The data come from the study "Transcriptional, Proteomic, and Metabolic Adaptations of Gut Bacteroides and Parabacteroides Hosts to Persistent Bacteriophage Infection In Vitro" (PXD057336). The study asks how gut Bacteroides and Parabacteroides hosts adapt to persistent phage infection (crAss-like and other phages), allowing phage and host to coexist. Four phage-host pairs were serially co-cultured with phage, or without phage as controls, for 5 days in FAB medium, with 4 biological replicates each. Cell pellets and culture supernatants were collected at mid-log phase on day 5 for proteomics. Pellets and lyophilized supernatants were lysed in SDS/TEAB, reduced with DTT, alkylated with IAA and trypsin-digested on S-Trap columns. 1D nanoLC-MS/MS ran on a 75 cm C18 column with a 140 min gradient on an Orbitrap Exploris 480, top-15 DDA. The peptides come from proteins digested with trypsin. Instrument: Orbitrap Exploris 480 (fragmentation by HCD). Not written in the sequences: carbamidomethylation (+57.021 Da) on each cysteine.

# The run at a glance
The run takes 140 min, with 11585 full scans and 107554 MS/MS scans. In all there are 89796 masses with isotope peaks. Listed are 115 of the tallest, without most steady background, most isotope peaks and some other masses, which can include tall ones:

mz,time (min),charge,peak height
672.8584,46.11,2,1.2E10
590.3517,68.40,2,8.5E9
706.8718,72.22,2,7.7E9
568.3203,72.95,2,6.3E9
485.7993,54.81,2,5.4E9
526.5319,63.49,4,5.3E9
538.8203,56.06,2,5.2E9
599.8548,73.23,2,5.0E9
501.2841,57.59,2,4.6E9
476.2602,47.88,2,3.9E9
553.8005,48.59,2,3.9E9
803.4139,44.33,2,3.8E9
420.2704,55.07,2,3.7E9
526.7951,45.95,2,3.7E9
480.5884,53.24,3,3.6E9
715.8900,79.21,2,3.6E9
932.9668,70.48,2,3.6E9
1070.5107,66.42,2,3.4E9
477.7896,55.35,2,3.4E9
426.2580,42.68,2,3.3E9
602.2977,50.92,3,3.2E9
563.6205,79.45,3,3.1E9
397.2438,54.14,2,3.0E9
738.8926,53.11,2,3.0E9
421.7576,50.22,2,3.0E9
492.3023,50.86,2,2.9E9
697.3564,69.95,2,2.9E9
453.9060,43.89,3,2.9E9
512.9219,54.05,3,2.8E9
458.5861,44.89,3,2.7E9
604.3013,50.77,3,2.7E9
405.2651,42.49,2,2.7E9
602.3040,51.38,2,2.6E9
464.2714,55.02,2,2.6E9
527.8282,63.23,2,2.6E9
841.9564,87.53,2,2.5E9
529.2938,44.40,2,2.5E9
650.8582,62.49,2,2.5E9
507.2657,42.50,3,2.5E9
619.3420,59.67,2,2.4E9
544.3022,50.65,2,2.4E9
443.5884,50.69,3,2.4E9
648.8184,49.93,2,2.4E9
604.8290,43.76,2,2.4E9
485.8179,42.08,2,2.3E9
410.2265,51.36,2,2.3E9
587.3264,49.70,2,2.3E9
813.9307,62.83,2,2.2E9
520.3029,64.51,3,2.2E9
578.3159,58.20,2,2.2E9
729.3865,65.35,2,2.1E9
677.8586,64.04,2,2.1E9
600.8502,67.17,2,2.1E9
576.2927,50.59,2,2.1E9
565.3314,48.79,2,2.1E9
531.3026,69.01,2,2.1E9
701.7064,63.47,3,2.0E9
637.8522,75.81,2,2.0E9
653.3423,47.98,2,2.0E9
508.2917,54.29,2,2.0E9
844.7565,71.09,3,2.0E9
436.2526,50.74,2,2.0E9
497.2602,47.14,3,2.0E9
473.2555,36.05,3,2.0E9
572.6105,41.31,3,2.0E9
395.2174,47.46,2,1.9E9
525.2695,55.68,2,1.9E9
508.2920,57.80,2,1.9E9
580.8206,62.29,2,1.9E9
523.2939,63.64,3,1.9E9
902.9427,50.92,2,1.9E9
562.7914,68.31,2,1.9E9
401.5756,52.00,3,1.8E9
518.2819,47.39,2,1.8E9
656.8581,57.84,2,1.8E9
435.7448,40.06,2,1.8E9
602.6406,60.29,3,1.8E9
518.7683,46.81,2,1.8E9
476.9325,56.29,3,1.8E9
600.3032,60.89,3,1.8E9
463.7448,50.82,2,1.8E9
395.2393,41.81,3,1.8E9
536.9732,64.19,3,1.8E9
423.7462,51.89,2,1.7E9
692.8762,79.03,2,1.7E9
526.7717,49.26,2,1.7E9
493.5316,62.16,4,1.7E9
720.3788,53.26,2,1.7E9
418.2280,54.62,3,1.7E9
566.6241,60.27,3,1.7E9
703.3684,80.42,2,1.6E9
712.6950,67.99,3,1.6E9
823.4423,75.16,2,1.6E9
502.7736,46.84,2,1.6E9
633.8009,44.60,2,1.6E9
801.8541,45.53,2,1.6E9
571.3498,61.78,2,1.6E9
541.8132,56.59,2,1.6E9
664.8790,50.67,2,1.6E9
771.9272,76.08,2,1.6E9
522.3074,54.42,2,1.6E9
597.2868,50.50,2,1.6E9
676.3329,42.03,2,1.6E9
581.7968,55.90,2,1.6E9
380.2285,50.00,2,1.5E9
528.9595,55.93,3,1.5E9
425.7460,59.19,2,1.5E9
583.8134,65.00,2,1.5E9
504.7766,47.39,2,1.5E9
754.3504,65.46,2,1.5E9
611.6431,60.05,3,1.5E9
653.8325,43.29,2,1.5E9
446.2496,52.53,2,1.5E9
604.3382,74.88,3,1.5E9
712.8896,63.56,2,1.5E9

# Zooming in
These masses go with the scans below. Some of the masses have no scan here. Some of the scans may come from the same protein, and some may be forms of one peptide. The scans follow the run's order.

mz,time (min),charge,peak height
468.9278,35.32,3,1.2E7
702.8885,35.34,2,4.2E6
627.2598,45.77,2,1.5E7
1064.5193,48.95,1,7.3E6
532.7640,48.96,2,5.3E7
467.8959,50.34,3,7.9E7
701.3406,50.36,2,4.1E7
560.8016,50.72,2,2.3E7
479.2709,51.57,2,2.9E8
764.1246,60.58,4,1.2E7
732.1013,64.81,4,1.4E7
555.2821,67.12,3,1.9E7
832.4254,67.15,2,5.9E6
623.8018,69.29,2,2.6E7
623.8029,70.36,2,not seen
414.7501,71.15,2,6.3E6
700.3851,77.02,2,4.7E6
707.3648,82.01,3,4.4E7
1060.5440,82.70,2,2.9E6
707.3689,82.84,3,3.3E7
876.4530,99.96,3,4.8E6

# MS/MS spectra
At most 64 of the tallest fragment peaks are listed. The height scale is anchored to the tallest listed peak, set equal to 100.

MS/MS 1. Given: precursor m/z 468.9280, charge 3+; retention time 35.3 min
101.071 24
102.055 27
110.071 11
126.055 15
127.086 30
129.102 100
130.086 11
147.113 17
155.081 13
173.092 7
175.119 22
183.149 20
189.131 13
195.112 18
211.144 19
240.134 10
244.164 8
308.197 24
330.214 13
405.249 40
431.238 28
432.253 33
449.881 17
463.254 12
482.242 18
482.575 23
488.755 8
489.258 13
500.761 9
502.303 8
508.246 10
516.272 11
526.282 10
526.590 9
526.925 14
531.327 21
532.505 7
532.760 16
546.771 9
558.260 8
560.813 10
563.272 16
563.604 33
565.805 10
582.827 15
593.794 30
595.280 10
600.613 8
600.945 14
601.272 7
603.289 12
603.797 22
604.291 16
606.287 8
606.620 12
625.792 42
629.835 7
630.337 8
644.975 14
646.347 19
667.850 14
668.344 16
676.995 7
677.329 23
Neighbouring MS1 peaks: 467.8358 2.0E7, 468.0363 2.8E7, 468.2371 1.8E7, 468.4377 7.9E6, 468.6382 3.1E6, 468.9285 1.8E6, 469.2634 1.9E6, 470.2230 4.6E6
Call: LGNHINRPEVQK 90%
From: histidine kinase (EAJ06_15540, A0A415A0D3, Bacteroides intestinalis)
Peaks accounted for: {"129.102": "y1-H2O", "102.055": "E immonium", "101.071": "Q immonium", "646.347": "y11++", "147.113": "y1", "463.254": "precursor-NH3+++", "130.086": "y1-NH3", "516.272": "b9++", "110.071": "H immonium", "565.805": "b10++", "560.813": "y9++", "630.337": "b11++ isotope", "629.835": "b11++"}

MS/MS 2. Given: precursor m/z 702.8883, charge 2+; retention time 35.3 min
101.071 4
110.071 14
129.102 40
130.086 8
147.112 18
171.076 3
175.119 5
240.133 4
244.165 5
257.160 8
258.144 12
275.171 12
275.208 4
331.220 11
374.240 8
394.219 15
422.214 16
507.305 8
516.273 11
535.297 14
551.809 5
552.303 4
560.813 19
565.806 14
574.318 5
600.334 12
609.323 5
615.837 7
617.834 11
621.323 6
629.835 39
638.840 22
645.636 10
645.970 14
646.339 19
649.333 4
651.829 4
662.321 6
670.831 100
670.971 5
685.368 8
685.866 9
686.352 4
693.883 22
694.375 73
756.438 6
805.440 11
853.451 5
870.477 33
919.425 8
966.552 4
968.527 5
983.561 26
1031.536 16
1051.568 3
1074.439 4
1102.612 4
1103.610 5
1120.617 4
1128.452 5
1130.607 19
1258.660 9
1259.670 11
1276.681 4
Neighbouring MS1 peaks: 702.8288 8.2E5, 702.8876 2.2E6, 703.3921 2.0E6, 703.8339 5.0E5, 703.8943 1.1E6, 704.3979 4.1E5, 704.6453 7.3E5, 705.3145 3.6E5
The same neutral mass as scan 1, in a different charge state and at about the same time. The peaks in common include that scan's b9++, b10++, b11++, y1, y9++ and y11++.
Call: LGNHINRPEVQK 99%
From: histidine kinase (EAJ06_15540, A0A415A0D3, Bacteroides intestinalis)
Peaks accounted for: {"694.375": "precursor-NH3++", "129.102": "y1-H2O", "629.835": "b11++", "870.477": "y7", "983.561": "y8", "693.883": "precursor-H2O++", "1130.607": "b10", "646.339": "y11++", "560.813": "y9++", "147.112": "y1", "1031.536": "b9", "422.214": "b4", "394.219": "b7-H2O++", "565.806": "b10++", "535.297": "b5", "110.071": "H immonium", "600.334": "y5", "258.144": "y2-NH3", "275.171": "y2", "617.834": "y10++", "805.440": "b7", "1259.670": "b11 isotope", "516.273": "b9++", "1258.660": "b11", "257.160": "a3", "507.305": "a5", "130.086": "y1-NH3", "374.240": "y3", "756.438": "y6", "621.323": "b11-NH3++", "853.451": "y7-NH3", "609.323": "y10-NH3++", "1103.610": "y9-H2O isotope", "551.809": "y9-H2O++", "1120.617": "y9", "552.303": "y9-NH3++", "649.333": "b6", "1102.612": "y9-H2O", "101.071": "Q immonium"}

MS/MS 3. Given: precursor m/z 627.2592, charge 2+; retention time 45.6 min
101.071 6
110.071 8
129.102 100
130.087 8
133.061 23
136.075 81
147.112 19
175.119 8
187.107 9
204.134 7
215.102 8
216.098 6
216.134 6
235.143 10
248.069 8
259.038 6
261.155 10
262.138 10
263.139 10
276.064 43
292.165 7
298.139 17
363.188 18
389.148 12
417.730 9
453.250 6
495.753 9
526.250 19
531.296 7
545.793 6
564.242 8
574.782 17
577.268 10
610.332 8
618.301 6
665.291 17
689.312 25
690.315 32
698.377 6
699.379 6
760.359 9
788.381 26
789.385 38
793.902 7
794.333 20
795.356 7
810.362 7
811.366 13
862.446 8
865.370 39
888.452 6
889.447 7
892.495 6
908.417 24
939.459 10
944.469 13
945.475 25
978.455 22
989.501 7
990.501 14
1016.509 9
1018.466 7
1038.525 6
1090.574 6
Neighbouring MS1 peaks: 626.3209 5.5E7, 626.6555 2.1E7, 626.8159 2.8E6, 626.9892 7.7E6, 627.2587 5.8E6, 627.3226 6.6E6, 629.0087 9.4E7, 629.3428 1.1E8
Call: DCLAETGMDNK 99%
From: 2-oxoacid:acceptor oxidoreductase, alpha subunit (HMPREF2531_03679, A0A139L265, Bacteroides intestinalis)
Peaks accounted for: {"129.102": "y1-H2O", "276.064": "b2", "865.370": "y8", "978.455": "y9", "794.333": "y7", "147.112": "y1", "665.291": "y6", "389.148": "b3", "261.155": "y2", "248.069": "a2", "564.242": "y5", "130.087": "y1-NH3"}
Probable co-eluting peptide: YKKPTDGAAGVVYYTDK (3+), giving y2 262.138, b2 292.165, y3 363.188, y4 526.250, y5 689.312, y6 788.381, y8 944.469, b10 989.501

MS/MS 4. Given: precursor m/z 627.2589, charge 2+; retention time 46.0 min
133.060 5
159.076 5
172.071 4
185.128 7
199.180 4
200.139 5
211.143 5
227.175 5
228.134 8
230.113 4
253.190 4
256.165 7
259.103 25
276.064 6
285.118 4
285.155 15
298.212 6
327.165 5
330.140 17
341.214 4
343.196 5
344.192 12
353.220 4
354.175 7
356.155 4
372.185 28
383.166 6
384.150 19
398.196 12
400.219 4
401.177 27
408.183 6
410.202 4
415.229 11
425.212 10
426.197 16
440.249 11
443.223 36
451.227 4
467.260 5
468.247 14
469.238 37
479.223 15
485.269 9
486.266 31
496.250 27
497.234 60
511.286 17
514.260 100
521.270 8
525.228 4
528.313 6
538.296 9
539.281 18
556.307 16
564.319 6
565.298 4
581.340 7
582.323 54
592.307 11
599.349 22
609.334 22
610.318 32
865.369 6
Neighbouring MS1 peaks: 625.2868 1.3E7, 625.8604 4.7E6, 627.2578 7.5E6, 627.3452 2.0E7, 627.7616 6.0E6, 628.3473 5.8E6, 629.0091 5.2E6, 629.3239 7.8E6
Call: DCLAETGMDNK 60% / another sequence or form 40%
From: 2-oxoacid:acceptor oxidoreductase, alpha subunit (HMPREF2531_03679, A0A139L265, Bacteroides intestinalis), if the peptide is right
Peaks accounted for: {"276.064": "b2", "865.369": "y8"}

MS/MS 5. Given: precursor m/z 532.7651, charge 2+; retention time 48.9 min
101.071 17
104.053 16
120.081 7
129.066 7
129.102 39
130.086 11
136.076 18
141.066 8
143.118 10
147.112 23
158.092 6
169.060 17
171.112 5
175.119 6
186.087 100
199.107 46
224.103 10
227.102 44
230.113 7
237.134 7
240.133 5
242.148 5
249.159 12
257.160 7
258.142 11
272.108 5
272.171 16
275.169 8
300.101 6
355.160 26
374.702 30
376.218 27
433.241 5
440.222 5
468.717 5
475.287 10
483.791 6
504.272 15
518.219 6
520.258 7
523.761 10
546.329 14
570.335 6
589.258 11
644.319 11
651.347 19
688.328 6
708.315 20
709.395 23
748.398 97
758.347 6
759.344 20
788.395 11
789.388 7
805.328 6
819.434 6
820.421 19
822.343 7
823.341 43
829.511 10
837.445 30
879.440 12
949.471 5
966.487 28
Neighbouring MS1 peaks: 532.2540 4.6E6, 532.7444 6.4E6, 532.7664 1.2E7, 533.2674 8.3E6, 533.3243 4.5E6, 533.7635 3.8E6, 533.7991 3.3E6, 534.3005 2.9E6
Call: ANMPFANTAK 99%
From: Dyp-type peroxidase (DWZ95_02900, A0A415NEA1, Bacteroides intestinalis)
Peaks accounted for: {"186.087": "b2", "748.398": "y7", "129.102": "y1-H2O", "374.702": "y7++", "147.112": "y1", "651.347": "y6", "169.060": "b2-NH3", "104.053": "M immonium", "504.272": "y5", "879.440": "y8", "130.086": "y1-NH3", "523.761": "precursor-H2O++", "120.081": "F immonium", "158.092": "a2", "300.101": "b3-NH3", "440.222": "y8++", "433.241": "y4"}

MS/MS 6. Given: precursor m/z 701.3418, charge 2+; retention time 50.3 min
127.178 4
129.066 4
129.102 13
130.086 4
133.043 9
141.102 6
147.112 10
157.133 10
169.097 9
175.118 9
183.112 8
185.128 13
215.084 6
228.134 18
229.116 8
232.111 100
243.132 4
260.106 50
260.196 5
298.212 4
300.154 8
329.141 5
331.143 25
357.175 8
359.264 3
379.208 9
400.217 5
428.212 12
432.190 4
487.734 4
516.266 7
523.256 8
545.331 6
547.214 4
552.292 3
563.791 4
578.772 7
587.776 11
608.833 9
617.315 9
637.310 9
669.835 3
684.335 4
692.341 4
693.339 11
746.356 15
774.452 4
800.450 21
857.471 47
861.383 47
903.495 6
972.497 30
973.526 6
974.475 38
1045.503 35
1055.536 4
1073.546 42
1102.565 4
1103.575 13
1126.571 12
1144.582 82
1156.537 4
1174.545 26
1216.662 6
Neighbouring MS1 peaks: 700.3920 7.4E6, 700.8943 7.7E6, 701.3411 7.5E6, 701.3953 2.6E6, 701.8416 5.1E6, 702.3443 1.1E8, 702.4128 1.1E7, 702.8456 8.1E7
Call: GAVEAIDETHGFR 99%
From: Dyp-type peroxidase (DWZ95_02900, A0A415NEA1, Bacteroides intestinalis)
Peaks accounted for: {"861.383": "y7", "974.475": "y8", "1045.503": "y9", "1174.545": "y10", "228.134": "b3", "746.356": "y6", "428.212": "b5", "587.776": "y10++", "637.310": "y11++", "175.118": "y1", "617.315": "y5", "379.208": "y3", "357.175": "b4", "523.256": "y9++", "300.154": "int(AVE)", "516.266": "y4", "578.772": "y10-H2O++", "400.217": "a5", "1156.537": "y10-H2O", "487.734": "y8++", "692.341": "precursor-H2O++", "129.066": "b2"}

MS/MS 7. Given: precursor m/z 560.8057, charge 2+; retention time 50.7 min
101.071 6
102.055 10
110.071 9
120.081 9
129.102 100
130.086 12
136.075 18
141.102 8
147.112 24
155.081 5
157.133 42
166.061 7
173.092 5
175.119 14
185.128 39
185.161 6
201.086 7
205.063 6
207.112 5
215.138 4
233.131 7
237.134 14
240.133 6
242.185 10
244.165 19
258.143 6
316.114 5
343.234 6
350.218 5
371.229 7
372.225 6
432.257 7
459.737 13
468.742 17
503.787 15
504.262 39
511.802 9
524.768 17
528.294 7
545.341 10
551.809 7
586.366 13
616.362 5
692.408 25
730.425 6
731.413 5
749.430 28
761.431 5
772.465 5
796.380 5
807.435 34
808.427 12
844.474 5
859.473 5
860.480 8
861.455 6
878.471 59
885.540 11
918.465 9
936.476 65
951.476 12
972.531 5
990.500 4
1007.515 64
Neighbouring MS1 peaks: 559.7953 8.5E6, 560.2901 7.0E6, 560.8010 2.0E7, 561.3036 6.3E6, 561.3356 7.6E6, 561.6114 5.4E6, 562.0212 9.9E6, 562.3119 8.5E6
Call: IAEDFLREK 99%
From: 2-oxoacid:acceptor oxidoreductase, alpha subunit (HMPREF2531_03679, A0A139L265, Bacteroides intestinalis)
Peaks accounted for: {"129.102": "y1-H2O", "936.476": "y7", "1007.515": "y8", "157.133": "a2", "185.128": "b2", "504.262": "y8++", "807.435": "y6", "692.408": "y5", "147.112": "y1", "468.742": "y7++", "459.737": "y7-H2O++", "130.086": "y1-NH3", "545.341": "y4", "102.055": "E immonium", "120.081": "F immonium", "918.465": "y7-H2O", "432.257": "y3", "201.086": "int(AE)", "258.143": "y2-H2O", "173.092": "int(AE-CO)", "316.114": "int(AED)"}

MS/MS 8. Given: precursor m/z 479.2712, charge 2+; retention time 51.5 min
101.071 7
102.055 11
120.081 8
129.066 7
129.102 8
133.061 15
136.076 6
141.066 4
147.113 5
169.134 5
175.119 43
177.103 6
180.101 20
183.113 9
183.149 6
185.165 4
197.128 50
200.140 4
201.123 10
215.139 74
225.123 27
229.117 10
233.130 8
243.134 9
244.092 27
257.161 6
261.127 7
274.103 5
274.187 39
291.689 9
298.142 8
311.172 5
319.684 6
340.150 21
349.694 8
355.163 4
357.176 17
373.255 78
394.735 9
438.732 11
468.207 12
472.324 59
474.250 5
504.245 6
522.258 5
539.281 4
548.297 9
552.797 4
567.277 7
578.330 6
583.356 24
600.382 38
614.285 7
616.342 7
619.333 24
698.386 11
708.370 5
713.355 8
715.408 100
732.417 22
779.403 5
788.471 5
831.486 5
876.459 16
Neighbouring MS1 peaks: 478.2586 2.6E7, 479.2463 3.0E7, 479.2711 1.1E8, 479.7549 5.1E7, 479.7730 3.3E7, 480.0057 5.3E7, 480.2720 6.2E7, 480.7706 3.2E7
Call: ELDQVVVR 99%
From: 2-oxoacid:acceptor oxidoreductase, alpha subunit (HMPREF2531_03679, A0A139L265, Bacteroides intestinalis)
Peaks accounted for: {"715.408": "y6", "373.255": "y3", "215.139": "a2", "472.324": "y4", "175.119": "y1", "274.187": "y2", "600.382": "y5", "244.092": "int(DQ)", "225.123": "b2-H2O", "583.356": "y5-NH3", "340.150": "b3-H2O", "357.176": "int(LDQ)", "468.207": "b4-H2O", "698.386": "y6-NH3", "102.055": "a1", "201.123": "int(LD-CO)", "229.117": "int(LD)", "243.134": "b2", "349.694": "y6-NH3++", "101.071": "Q immonium", "567.277": "b5-H2O", "257.161": "y2-NH3"}
Probable co-eluting peptide: VNDREVVDGTVIAMNKR (4+), giving y4 548.297, b5 614.285, y5 619.333, b6 713.355, y6 732.417, y7 831.486

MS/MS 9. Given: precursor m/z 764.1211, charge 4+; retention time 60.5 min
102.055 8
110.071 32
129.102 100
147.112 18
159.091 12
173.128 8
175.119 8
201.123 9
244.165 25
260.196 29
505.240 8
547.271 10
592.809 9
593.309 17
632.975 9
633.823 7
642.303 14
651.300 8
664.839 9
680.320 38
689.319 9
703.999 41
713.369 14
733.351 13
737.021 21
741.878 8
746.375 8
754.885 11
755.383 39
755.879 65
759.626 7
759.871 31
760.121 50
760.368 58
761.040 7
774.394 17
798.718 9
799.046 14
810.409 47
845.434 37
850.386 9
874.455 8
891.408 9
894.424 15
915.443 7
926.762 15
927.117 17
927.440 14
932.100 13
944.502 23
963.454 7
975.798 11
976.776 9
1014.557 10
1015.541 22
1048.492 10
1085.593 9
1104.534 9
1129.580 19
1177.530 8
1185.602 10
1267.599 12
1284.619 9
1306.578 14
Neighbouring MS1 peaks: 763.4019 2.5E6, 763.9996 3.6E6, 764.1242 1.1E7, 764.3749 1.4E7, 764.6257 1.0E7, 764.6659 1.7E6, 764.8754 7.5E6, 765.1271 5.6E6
Call: KFNDVELSDEEKPANAHNAVANIGDDLK 99%
From: Dyp-type peroxidase (DWZ95_02900, A0A415NEA1, Bacteroides intestinalis)
Peaks accounted for: {"129.102": "y1-H2O", "760.368": "precursor-NH3++++ 2nd isotope", "760.121": "precursor-NH3++++ isotope", "810.409": "y16++", "703.999": "b19+++", "680.320": "b18+++", "845.434": "y8", "110.071": "H immonium", "759.871": "precursor-NH3++++", "260.196": "y2", "944.502": "y9", "1015.541": "y10", "737.021": "b20+++", "1129.580": "y11", "147.112": "y1", "774.394": "y7", "894.424": "b16++", "799.046": "b22+++ isotope", "642.303": "b17+++", "1306.578": "b11", "932.100": "b26+++", "733.351": "b6", "975.798": "y27+++", "547.271": "y5", "1048.492": "b9", "1104.534": "y21++", "850.386": "b15-NH3++", "201.123": "int(LS)", "798.718": "b22+++", "102.055": "E immonium", "1177.530": "b10", "505.240": "b4", "173.128": "int(LS-CO)", "874.455": "y17++", "759.626": "precursor-H2O++++", "633.823": "y12++"}

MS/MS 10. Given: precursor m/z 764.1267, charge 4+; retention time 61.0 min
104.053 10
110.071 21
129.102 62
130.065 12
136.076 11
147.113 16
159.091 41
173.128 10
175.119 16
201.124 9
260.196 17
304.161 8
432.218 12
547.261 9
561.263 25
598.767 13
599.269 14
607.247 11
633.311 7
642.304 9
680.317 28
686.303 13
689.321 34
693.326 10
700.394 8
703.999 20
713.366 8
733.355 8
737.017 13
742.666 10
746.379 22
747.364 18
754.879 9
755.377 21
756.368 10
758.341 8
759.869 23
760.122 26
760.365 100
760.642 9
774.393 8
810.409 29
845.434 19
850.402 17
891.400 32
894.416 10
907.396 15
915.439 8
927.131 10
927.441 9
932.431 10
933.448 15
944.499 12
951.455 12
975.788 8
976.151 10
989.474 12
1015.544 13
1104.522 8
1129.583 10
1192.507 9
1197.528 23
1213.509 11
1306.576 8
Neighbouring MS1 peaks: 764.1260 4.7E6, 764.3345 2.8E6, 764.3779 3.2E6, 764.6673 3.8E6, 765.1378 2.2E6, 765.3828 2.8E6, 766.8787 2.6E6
The same precursor as scan 9 and at about the same time. The peaks in common include that scan's y7, y8, y9, y10, y11, y16++, y21++ and y27+++.
Call: KFNDVELSDEEKPANAHNAVANIGDDLK 99%
From: Dyp-type peroxidase (DWZ95_02900, A0A415NEA1, Bacteroides intestinalis)
Peaks accounted for: {"129.102": "y1-H2O", "810.409": "y16++", "680.317": "b18+++", "760.122": "precursor-NH3++++ isotope", "759.869": "precursor-NH3++++", "110.071": "H immonium", "703.999": "b19+++", "845.434": "y8", "850.402": "b15-NH3++", "260.196": "y2", "147.113": "y1", "737.017": "b20+++", "1015.544": "y10", "944.499": "y9", "1129.583": "y11", "894.416": "b16++", "547.261": "y5", "642.304": "b17+++", "774.393": "y7", "1306.576": "b11", "915.439": "b8-H2O", "1104.522": "y21++", "733.355": "b6", "975.788": "y27+++"}
Probable co-eluting peptide: IGEVHDGAATMDWM[Oxidation]AQEQER (3+), giving y1 175.119, y2 304.161, y3 432.218, y4 561.263, y5 689.321, y7 907.396, b10 951.455

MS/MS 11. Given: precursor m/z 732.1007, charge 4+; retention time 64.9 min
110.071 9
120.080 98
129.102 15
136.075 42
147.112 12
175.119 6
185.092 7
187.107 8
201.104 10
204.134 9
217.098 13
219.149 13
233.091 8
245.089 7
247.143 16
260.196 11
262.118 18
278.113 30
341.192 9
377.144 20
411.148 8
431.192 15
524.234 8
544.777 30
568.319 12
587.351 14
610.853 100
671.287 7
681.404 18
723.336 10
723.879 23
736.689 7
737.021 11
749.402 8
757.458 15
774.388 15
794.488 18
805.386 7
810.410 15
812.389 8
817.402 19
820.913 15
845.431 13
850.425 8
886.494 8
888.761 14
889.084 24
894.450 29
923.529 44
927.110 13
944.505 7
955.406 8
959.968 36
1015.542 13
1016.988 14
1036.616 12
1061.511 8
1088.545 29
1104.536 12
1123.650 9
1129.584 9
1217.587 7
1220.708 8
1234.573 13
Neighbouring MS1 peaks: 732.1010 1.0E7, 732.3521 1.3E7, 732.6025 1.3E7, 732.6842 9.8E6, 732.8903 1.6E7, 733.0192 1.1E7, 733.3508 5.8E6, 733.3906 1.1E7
Compared with scan 9, this peptide measures about 128.08 Da lighter. Recurring here: that scan's y2, y7, y8, y9, y10, y11, y16++ and y21++.
Call: FNDVELSDEEKPANAHNAVANIGDDLK 99%
From: Dyp-type peroxidase (DWZ95_02900, A0A415NEA1, Bacteroides intestinalis)
Peaks accounted for: {"120.080": "F immonium", "377.144": "b3", "817.402": "y23+++", "262.118": "b2", "774.388": "y7", "129.102": "y1-H2O", "810.410": "y16++", "888.761": "y25+++", "1015.542": "y10", "927.110": "b26+++", "845.431": "y8", "1104.536": "y21++", "147.112": "y1", "260.196": "y2", "737.021": "y21+++ isotope", "110.071": "H immonium", "1129.584": "y11", "850.425": "y24+++", "944.505": "y9", "245.089": "b2-NH3", "736.689": "y21+++"}
Probable co-eluting peptide: EDPSIEIINIHGK (2+), giving y2 204.134, y3 341.192, y5 568.319, b6 671.287, y6 681.404, y7 794.488, y8 923.529, y9 1036.616, y10 1123.650

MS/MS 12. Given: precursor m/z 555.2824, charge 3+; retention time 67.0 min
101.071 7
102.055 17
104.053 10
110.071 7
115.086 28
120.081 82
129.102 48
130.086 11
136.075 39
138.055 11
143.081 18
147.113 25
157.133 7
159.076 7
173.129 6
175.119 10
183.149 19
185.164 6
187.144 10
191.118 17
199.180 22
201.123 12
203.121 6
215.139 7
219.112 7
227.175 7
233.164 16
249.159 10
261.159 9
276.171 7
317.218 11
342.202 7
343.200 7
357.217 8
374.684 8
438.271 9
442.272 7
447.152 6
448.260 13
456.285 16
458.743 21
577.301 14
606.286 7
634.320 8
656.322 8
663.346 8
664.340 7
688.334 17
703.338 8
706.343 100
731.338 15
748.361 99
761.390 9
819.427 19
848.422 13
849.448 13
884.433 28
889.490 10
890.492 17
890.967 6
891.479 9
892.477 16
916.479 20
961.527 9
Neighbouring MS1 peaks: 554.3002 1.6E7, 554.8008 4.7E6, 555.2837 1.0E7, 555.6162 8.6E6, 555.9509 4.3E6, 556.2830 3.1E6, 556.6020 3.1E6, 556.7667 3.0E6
Call: AAFKTDNPIEEMGIK 99%
From: 2-oxoacid:acceptor oxidoreductase, alpha subunit (HMPREF2531_03679, A0A139L265, Bacteroides intestinalis)
Peaks accounted for: {"706.343": "y6", "748.361": "b7", "120.081": "F immonium", "129.102": "y1-H2O", "115.086": "a2", "147.113": "y1", "458.743": "y8++", "916.479": "y8", "819.427": "y7", "143.081": "b2", "688.334": "y6-H2O", "191.118": "int(AF-CO)", "102.055": "E immonium", "731.338": "b7-NH3", "577.301": "y5", "448.260": "y4", "130.086": "y1-NH3", "317.218": "y3", "104.053": "M immonium", "761.390": "y13++", "634.320": "b6", "374.684": "b7++", "219.112": "int(AF)", "276.171": "int(FK)", "447.152": "int(EEMG)"}

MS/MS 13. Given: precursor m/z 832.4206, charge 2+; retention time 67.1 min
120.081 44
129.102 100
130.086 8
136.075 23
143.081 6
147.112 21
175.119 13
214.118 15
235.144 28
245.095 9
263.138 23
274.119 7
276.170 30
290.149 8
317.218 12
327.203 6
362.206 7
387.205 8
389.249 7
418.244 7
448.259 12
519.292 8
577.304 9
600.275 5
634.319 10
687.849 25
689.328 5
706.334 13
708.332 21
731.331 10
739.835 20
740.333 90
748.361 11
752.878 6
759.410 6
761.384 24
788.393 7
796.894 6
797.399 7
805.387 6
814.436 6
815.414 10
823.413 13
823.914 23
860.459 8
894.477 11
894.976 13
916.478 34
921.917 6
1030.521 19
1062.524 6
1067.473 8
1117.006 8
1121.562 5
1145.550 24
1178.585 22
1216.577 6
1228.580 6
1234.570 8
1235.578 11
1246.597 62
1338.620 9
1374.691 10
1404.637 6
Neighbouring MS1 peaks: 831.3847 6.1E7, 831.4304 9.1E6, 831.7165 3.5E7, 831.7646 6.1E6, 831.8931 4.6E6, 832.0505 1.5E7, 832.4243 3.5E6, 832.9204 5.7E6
Same neutral mass as scan 12, in a different charge state and at about the same time. The peaks in common include that scan's b6, b7, y1, y3, y4, y5, y8 and y13++.
Call: AAFKTDNPIEEMGIK 99%
From: 2-oxoacid:acceptor oxidoreductase, alpha subunit (HMPREF2531_03679, A0A139L265, Bacteroides intestinalis)
Peaks accounted for: {"129.102": "y1-H2O", "1246.597": "y11", "120.081": "F immonium", "916.478": "y8", "276.170": "int(FK)", "687.849": "y12++", "1145.550": "y10", "761.384": "y13++", "823.914": "precursor-NH3++", "147.112": "y1", "1030.521": "y9", "823.413": "precursor-H2O++", "448.259": "y4", "317.218": "y3", "748.361": "b7", "1374.691": "y12", "634.319": "b6", "731.331": "b7-NH3", "577.304": "y5", "519.292": "b5", "130.086": "y1-NH3", "290.149": "b3", "418.244": "b4", "797.399": "y14++ isotope", "788.393": "y14-NH3++", "1404.637": "b13", "1216.577": "b11", "1228.580": "y11-H2O", "796.894": "y14++", "143.081": "b2"}

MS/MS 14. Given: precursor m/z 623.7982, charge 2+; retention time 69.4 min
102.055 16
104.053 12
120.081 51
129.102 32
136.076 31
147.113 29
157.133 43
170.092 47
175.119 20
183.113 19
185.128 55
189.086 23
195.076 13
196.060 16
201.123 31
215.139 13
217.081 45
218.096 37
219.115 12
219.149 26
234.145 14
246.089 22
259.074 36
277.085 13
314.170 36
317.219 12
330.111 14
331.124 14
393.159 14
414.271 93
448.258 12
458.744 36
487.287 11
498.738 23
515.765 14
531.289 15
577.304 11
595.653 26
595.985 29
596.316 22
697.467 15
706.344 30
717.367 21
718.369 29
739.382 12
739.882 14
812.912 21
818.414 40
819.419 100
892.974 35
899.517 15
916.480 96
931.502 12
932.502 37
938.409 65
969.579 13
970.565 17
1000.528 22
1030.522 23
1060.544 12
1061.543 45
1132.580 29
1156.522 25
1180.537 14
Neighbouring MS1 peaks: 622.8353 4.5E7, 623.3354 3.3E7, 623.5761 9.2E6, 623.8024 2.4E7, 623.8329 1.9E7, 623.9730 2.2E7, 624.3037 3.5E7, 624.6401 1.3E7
Against scan 12, the neutral mass is about 417.24 Da lighter. Shared peaks include that scan's y1, y3, y4, y5, y6, y7, y8 and y8++. Shifted by that mass: that scan's b6 to 217.081 (b2 here), b7 to 331.124 (b3 here).
Call: TDNPIEEMGIK 90%
From: 2-oxoacid:acceptor oxidoreductase, alpha subunit (HMPREF2531_03679, A0A139L265, Bacteroides intestinalis)
Peaks accounted for: {"819.419": "y7", "916.480": "y8", "217.081": "b2", "458.744": "y8++", "129.102": "y1-H2O", "706.344": "y6", "147.113": "y1", "1030.522": "y9", "189.086": "a2", "102.055": "E immonium", "331.124": "b3", "515.765": "y9++", "317.219": "y3", "104.053": "M immonium", "448.258": "y4", "577.304": "y5"}
Probable co-eluting peptide: IAEITWEQVR (2+), giving y1 175.119, b2 185.128, b3 314.170, y4 531.289, y5 717.367, y6 818.414, y7 931.502, y8 1060.544

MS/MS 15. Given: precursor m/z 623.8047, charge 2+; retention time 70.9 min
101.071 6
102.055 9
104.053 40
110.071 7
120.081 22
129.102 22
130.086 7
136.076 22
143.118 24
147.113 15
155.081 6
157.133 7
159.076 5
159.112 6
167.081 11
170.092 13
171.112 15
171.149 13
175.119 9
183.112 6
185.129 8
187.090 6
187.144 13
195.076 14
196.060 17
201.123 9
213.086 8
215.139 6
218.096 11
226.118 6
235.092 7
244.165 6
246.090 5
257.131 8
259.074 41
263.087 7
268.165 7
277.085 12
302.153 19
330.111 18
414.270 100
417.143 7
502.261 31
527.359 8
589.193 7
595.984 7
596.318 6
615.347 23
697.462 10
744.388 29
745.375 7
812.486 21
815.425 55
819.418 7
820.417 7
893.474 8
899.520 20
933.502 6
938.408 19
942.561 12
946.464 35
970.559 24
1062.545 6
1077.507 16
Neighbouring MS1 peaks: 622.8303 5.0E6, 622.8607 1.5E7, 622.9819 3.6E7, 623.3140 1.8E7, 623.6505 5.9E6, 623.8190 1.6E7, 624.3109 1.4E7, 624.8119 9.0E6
Call: TDNPIEEMGIK 60% / another sequence or form 40%
From: 2-oxoacid:acceptor oxidoreductase, alpha subunit (HMPREF2531_03679, A0A139L265, Bacteroides intestinalis), if the peptide is right
Peaks accounted for: {"104.053": "M immonium", "129.102": "y1-H2O", "147.113": "y1", "102.055": "E immonium", "820.417": "y7 isotope", "130.086": "y1-NH3", "819.418": "y7"}

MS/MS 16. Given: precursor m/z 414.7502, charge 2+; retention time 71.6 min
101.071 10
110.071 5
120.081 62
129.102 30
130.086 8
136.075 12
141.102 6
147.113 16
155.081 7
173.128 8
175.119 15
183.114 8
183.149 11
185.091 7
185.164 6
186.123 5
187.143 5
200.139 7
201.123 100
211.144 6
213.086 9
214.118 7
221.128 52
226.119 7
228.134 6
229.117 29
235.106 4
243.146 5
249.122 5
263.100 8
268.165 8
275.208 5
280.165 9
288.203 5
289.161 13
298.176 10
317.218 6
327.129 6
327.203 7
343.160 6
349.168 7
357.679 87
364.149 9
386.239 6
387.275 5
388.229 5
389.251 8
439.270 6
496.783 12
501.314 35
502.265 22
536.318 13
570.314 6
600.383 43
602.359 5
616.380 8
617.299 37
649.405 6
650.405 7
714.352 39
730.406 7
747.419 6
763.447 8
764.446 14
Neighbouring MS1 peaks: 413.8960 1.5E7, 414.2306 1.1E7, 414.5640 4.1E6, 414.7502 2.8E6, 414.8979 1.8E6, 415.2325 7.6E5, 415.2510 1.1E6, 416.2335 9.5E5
Call: no peptide assigned
Part of the spectrum fits: TFDLNLFNKK (3+), giving y1 147.113, b2 249.122, y2 275.208, b3 364.149, y3 389.251, y4 536.318, y5 649.405, y6 763.447

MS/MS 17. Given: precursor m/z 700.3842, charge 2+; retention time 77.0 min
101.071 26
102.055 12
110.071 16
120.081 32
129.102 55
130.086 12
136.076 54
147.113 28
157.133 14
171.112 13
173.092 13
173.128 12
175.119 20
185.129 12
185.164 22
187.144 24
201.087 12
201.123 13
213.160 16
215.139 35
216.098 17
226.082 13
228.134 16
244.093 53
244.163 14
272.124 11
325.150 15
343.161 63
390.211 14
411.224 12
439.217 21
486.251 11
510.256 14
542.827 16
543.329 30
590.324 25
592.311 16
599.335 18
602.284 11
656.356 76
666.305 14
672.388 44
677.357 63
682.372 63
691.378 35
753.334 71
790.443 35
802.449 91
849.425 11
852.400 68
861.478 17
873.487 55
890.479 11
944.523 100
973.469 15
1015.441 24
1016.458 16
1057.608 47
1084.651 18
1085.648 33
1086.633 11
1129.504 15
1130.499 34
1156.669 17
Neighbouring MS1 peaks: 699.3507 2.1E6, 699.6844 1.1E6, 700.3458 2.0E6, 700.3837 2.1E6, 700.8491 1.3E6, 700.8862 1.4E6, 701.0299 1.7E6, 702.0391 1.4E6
Call: QDVIAAPISQMVK 99%
From: 2-oxoacid:acceptor oxidoreductase, alpha subunit (HMPREF2531_03679, A0A139L265, Bacteroides intestinalis)
Peaks accounted for: {"944.523": "y9", "802.449": "y7", "343.161": "b3", "677.357": "b7-H2O", "873.487": "y8", "129.102": "y1-H2O", "244.093": "b2", "1057.608": "y10", "790.443": "b8-H2O", "691.378": "precursor-H2O++", "147.113": "y1", "101.071": "a1", "439.217": "b4-NH3", "216.098": "a2", "1156.669": "y11", "592.311": "y5", "325.150": "b3-H2O", "510.256": "b5-NH3", "226.082": "b2-H2O", "130.086": "y1-NH3"}

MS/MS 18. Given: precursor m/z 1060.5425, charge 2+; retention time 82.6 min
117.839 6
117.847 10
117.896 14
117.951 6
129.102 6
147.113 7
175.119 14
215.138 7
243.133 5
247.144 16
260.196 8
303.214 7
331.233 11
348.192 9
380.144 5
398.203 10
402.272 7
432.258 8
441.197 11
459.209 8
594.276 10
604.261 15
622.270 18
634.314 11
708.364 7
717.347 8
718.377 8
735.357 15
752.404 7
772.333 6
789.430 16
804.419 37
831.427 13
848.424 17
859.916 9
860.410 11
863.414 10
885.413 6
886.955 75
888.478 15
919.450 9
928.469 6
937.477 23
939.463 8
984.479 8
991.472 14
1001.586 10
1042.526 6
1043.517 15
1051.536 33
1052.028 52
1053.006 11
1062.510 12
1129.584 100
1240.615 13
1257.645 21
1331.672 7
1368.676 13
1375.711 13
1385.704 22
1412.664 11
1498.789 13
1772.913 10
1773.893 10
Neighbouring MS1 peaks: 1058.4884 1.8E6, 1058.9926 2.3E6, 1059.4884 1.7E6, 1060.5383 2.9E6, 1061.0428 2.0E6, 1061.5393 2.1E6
Call: VFTPGDKCDVLVAMNAAALK 99%
From: 2-oxoacid:acceptor oxidoreductase, alpha subunit (HMPREF2531_03679, A0A139L265, Bacteroides intestinalis)
Peaks accounted for: {"886.955": "y17++", "1052.028": "precursor-NH3++", "1051.536": "precursor-H2O++", "937.477": "y18++", "789.430": "y8", "247.144": "b2", "1375.711": "y13", "331.233": "y3", "398.203": "int(PGDK)", "1001.586": "y10", "1772.913": "y17", "859.916": "b16++", "348.192": "b3", "260.196": "y2", "752.404": "y14++", "1331.672": "b12", "147.113": "y1", "402.272": "y4", "928.469": "y18-H2O++", "129.102": "y1-H2O"}
Probable co-eluting peptide: ELTDYLQQPLDGLSDEKR (2+), giving y1 175.119, b2 243.133, y2 303.214, y3 432.258, b4 459.209, b5 622.270, y5 634.314, b6 735.357, y7 804.419, b7 863.414, y8 919.450, b8 991.472, y10 1129.584, y11 1257.645, y12 1385.704, y13 1498.789

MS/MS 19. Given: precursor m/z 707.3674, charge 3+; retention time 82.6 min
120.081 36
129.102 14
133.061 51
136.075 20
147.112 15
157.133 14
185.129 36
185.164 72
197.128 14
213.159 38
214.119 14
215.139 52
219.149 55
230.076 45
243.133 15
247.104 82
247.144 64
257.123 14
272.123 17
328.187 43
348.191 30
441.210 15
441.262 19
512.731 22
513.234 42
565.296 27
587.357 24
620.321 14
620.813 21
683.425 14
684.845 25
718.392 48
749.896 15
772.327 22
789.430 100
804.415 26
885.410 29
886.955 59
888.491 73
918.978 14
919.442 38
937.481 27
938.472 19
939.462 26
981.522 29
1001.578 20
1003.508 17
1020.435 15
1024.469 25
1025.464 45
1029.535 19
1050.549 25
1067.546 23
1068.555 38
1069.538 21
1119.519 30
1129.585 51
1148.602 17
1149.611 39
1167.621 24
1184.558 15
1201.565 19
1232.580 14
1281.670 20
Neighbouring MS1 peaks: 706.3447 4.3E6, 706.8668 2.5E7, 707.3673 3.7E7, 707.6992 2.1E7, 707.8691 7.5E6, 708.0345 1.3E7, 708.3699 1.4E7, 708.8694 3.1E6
The same neutral mass as scan 18, in a different charge state and at about the same time. Recurring here: that scan's b2, b3, y1, y8, y10, y17++ and y18++.
Call: VFTPGDKCDVLVAMNAAALK 90%
From: 2-oxoacid:acceptor oxidoreductase, alpha subunit (HMPREF2531_03679, A0A139L265, Bacteroides intestinalis)
Peaks accounted for: {"789.430": "y8", "888.491": "y9", "247.144": "b2", "886.955": "y17++", "219.149": "a2", "718.392": "y7", "328.187": "int(DVL)", "120.081": "F immonium", "348.191": "b3", "1119.519": "b10", "937.481": "y18++", "587.357": "y6", "1001.578": "y10", "147.112": "y1", "1020.435": "b9", "257.123": "int(NAA)", "129.102": "y1-H2O", "1232.580": "b11", "214.119": "int(AAA)"}

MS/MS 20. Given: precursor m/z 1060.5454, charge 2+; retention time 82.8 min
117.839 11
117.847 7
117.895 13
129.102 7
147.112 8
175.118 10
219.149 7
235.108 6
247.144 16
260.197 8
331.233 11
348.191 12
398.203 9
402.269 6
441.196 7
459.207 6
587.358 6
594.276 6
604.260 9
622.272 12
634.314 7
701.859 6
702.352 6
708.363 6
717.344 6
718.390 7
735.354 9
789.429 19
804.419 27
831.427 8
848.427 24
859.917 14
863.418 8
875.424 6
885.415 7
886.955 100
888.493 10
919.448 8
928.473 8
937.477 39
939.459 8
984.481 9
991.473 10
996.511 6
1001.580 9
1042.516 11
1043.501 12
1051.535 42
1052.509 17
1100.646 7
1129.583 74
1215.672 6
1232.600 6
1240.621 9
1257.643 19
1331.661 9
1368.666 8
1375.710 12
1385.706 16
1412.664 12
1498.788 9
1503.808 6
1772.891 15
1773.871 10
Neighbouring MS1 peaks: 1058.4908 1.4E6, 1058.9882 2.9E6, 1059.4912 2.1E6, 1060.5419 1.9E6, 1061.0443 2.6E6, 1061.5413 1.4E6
The same neutral mass as scan 19, in a different charge state and at about the same time. Shared peaks include scan 19's y1, y6, y7, y8, y9, y10, y17++ and y18++.
Call: VFTPGDKCDVLVAMNAAALK 99%
From: 2-oxoacid:acceptor oxidoreductase, alpha subunit (HMPREF2531_03679, A0A139L265, Bacteroides intestinalis)
Peaks accounted for: {"886.955": "y17++", "1051.535": "precursor-H2O++", "937.477": "y18++", "789.429": "y8", "247.144": "b2", "1772.891": "y17", "859.917": "b16++", "1375.710": "y13", "348.191": "b3", "331.233": "y3", "888.493": "y9", "398.203": "int(PGDK)", "1331.661": "b12", "1001.580": "y10", "260.197": "y2", "147.112": "y1", "928.473": "y18-H2O++", "1100.646": "y11", "718.390": "y7", "129.102": "y1-H2O", "219.149": "a2", "402.269": "y4", "701.859": "b13++", "1215.672": "y12", "1503.808": "y14", "1232.600": "b11", "587.358": "y6"}
Probable co-eluting peptide: ELTDYLQQPLDGLSDEKR (2+), giving y1 175.118, b4 459.207, b5 622.272, y5 634.314, b6 735.354, y7 804.419, b7 863.418, y8 919.448, b8 991.473, y10 1129.583, y11 1257.643, y12 1385.706, y13 1498.788

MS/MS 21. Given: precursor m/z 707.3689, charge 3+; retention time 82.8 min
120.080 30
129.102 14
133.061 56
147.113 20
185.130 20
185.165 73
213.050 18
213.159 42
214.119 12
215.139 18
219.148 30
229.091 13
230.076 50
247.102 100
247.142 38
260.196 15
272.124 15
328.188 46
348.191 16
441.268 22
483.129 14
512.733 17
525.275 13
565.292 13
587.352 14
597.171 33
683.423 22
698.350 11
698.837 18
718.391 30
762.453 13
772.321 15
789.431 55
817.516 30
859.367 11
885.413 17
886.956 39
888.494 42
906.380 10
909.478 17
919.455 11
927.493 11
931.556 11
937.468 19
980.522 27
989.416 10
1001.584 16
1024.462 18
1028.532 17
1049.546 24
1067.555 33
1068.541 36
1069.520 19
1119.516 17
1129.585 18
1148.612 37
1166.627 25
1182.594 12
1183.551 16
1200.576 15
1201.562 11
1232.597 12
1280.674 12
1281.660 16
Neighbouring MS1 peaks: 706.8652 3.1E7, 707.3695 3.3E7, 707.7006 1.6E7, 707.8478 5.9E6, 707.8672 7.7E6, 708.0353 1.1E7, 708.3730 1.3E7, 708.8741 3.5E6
Same precursor as scan 19 and at about the same time. The peaks in common include that scan's y1, y6, y7, y8, y9, y10, y17++ and y18++.
Call: VFTPGDKCDVLVAMNAAALK 90%
From: 2-oxoacid:acceptor oxidoreductase, alpha subunit (HMPREF2531_03679, A0A139L265, Bacteroides intestinalis)
Peaks accounted for: {"789.431": "y8", "888.494": "y9", "886.956": "y17++", "247.142": "b2", "718.391": "y7", "219.148": "a2", "120.080": "F immonium", "147.113": "y1", "937.468": "y18++", "1119.516": "b10", "348.191": "b3", "1001.584": "y10", "260.196": "y2", "129.102": "y1-H2O", "587.352": "y6", "1232.597": "b11", "214.119": "int(AAA)"}
Probable co-eluting peptide: VLDLIAHM[Oxidation]ASVNN (2+), giving y1 133.061, b2 213.159, y2 247.102, b3 328.188, b4 441.268, b7 762.453, y8 859.367, b9 980.522, b10 1067.555, b11 1166.627, b12 1280.674

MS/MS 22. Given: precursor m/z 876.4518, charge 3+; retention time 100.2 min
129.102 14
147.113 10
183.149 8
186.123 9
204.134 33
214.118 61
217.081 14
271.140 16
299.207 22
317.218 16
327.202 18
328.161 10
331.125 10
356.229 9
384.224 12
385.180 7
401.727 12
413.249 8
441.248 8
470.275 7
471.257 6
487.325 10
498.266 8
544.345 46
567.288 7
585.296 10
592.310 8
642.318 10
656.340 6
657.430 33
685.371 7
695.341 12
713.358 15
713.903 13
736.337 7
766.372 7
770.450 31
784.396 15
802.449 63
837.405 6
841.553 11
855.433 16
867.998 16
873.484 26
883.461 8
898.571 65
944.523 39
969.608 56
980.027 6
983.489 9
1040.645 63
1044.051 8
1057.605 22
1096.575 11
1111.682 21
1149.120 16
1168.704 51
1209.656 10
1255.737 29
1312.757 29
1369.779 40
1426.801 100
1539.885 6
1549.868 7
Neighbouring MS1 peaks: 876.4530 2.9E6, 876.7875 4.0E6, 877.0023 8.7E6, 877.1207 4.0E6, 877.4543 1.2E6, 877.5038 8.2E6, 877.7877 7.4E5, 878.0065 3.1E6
Compared with scan 17, the neutral mass is about 1227.58 Da heavier. The peaks in common include scan 17's y1, y5, y7, y8, y9 and y10.
Call: TDNPIEEMGIKQDVIAAPISQMVK 90%
From: 2-oxoacid:acceptor oxidoreductase, alpha subunit (HMPREF2531_03679, A0A139L265, Bacteroides intestinalis)
Peaks accounted for: {"802.449": "y7", "944.523": "y9", "873.484": "y8", "1057.605": "y10", "1149.120": "y21++", "129.102": "y1-H2O", "217.081": "b2", "401.727": "y7++", "331.125": "b3", "147.113": "y1", "592.310": "y5", "1044.051": "y19++", "736.337": "b13++"}
Probable co-eluting peptide: GGVIGGGSGAAAGAIIGGLIGK (2+), giving y2 204.134, b3 214.118, y3 317.218, b4 327.202, b5 384.224, b6 441.248, y5 487.325, b7 498.266, y6 544.345, b8 585.296, b9 642.318, y7 657.430, b10 713.358, b11 784.396, y9 841.553, b12 855.433, y10 898.571, y11 969.608, b14 983.489, y12 1040.645, b15 1096.575, y13 1111.682, y14 1168.704, b16 1209.656, y15 1255.737, y16 1312.757, y17 1369.779, y18 1426.801, y19 1539.885, b20 1549.868

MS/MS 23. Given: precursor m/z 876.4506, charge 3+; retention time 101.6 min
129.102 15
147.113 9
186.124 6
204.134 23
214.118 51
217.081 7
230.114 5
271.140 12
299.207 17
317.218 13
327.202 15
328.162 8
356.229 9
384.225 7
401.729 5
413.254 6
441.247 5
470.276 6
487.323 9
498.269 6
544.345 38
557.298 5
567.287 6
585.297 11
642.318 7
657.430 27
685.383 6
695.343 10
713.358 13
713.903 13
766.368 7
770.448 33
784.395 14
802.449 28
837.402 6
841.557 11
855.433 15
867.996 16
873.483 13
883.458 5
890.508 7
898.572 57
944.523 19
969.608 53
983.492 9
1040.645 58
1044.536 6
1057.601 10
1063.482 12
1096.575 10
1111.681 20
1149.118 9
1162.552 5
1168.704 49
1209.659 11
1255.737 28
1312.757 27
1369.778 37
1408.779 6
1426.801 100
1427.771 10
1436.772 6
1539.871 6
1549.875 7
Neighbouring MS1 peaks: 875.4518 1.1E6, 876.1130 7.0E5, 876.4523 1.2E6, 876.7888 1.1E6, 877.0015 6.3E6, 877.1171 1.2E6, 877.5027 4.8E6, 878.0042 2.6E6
Same precursor as scan 22. Shared peaks include that scan's b2, y1, y7, y7++, y8, y9, y10 and y21++.
Call: TDNPIEEMGIKQDVIAAPISQMVK 90%
From: 2-oxoacid:acceptor oxidoreductase, alpha subunit (HMPREF2531_03679, A0A139L265, Bacteroides intestinalis)
Peaks accounted for: {"802.449": "y7", "944.523": "y9", "129.102": "y1-H2O", "873.483": "y8", "1057.601": "y10", "147.113": "y1", "1149.118": "y21++", "217.081": "b2", "401.729": "y7++"}
Probable co-eluting peptide: GGVIGGGSGAAAGAIIGGLIGK (2+), giving y2 204.134, b3 214.118, y3 317.218, b4 327.202, b5 384.225, b6 441.247, y5 487.323, b7 498.269, y6 544.345, b8 585.297, b9 642.318, y7 657.430, b10 713.358, b11 784.395, b12 855.433, y10 898.572, y11 969.608, b14 983.492, y12 1040.645, b15 1096.575, y13 1111.681, y14 1168.704, b16 1209.659, y15 1255.737, y16 1312.757, y17 1369.778, y18 1426.801, b20 1549.875

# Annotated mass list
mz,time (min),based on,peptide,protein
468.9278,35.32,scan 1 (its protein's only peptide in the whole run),LGNHINRPEVQK,histidine kinase (A0A415A0D3) (rests on one peptide)
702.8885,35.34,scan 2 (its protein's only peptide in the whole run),LGNHINRPEVQK,histidine kinase (A0A415A0D3) (rests on one peptide)
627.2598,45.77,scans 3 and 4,DCLAETGMDNK,"2-oxoacid:acceptor oxidoreductase, alpha subunit (A0A139L265)"
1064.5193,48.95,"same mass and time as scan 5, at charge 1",ANMPFANTAK,Dyp-type peroxidase (A0A415NEA1)
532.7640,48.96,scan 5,ANMPFANTAK,Dyp-type peroxidase (A0A415NEA1)
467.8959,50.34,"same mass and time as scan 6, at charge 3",GAVEAIDETHGFR,Dyp-type peroxidase (A0A415NEA1)
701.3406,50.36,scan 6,GAVEAIDETHGFR,Dyp-type peroxidase (A0A415NEA1)
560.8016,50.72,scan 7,IAEDFLREK,"2-oxoacid:acceptor oxidoreductase, alpha subunit (A0A139L265)"
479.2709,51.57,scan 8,ELDQVVVR,"2-oxoacid:acceptor oxidoreductase, alpha subunit (A0A139L265)"
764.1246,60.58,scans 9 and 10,KFNDVELSDEEKPANAHNAVANIGDDLK,Dyp-type peroxidase (A0A415NEA1)
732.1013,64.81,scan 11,FNDVELSDEEKPANAHNAVANIGDDLK,Dyp-type peroxidase (A0A415NEA1)
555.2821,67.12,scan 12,AAFKTDNPIEEMGIK,"2-oxoacid:acceptor oxidoreductase, alpha subunit (A0A139L265)"
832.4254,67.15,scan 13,AAFKTDNPIEEMGIK,"2-oxoacid:acceptor oxidoreductase, alpha subunit (A0A139L265)"
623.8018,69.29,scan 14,TDNPIEEMGIK,"2-oxoacid:acceptor oxidoreductase, alpha subunit (A0A139L265)"
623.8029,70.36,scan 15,TDNPIEEMGIK (uncertain),"2-oxoacid:acceptor oxidoreductase, alpha subunit (A0A139L265), if the peptide is right"
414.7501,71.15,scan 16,unassigned,-
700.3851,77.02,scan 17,QDVIAAPISQMVK,"2-oxoacid:acceptor oxidoreductase, alpha subunit (A0A139L265)"
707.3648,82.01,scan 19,VFTPGDKCDVLVAMNAAALK,"2-oxoacid:acceptor oxidoreductase, alpha subunit (A0A139L265)"
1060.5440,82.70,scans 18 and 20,VFTPGDKCDVLVAMNAAALK,"2-oxoacid:acceptor oxidoreductase, alpha subunit (A0A139L265)"
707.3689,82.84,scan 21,VFTPGDKCDVLVAMNAAALK,"2-oxoacid:acceptor oxidoreductase, alpha subunit (A0A139L265)"
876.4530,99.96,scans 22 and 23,TDNPIEEMGIKQDVIAAPISQMVK,"2-oxoacid:acceptor oxidoreductase, alpha subunit (A0A139L265)"

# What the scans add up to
- Scans 3, 7, 8, 12, 13, 14, 17, 18, 19, 20, 21, 22 and 23: 8 peptides of 2-oxoacid:acceptor oxidoreductase, alpha subunit (HMPREF2531_03679, A0A139L265, Bacteroides intestinalis). These scans cover residues 9-16, 75-94, 121-159 and 183-191 of its 615 residues. Scans 4 and 15 may belong here too.
- Scans 5, 6, 9, 10 and 11: 4 peptides of Dyp-type peroxidase (DWZ95_02900, A0A415NEA1, Bacteroides intestinalis). These scans cover residues 133-145, 215-242 and 246-255 of its 314 residues.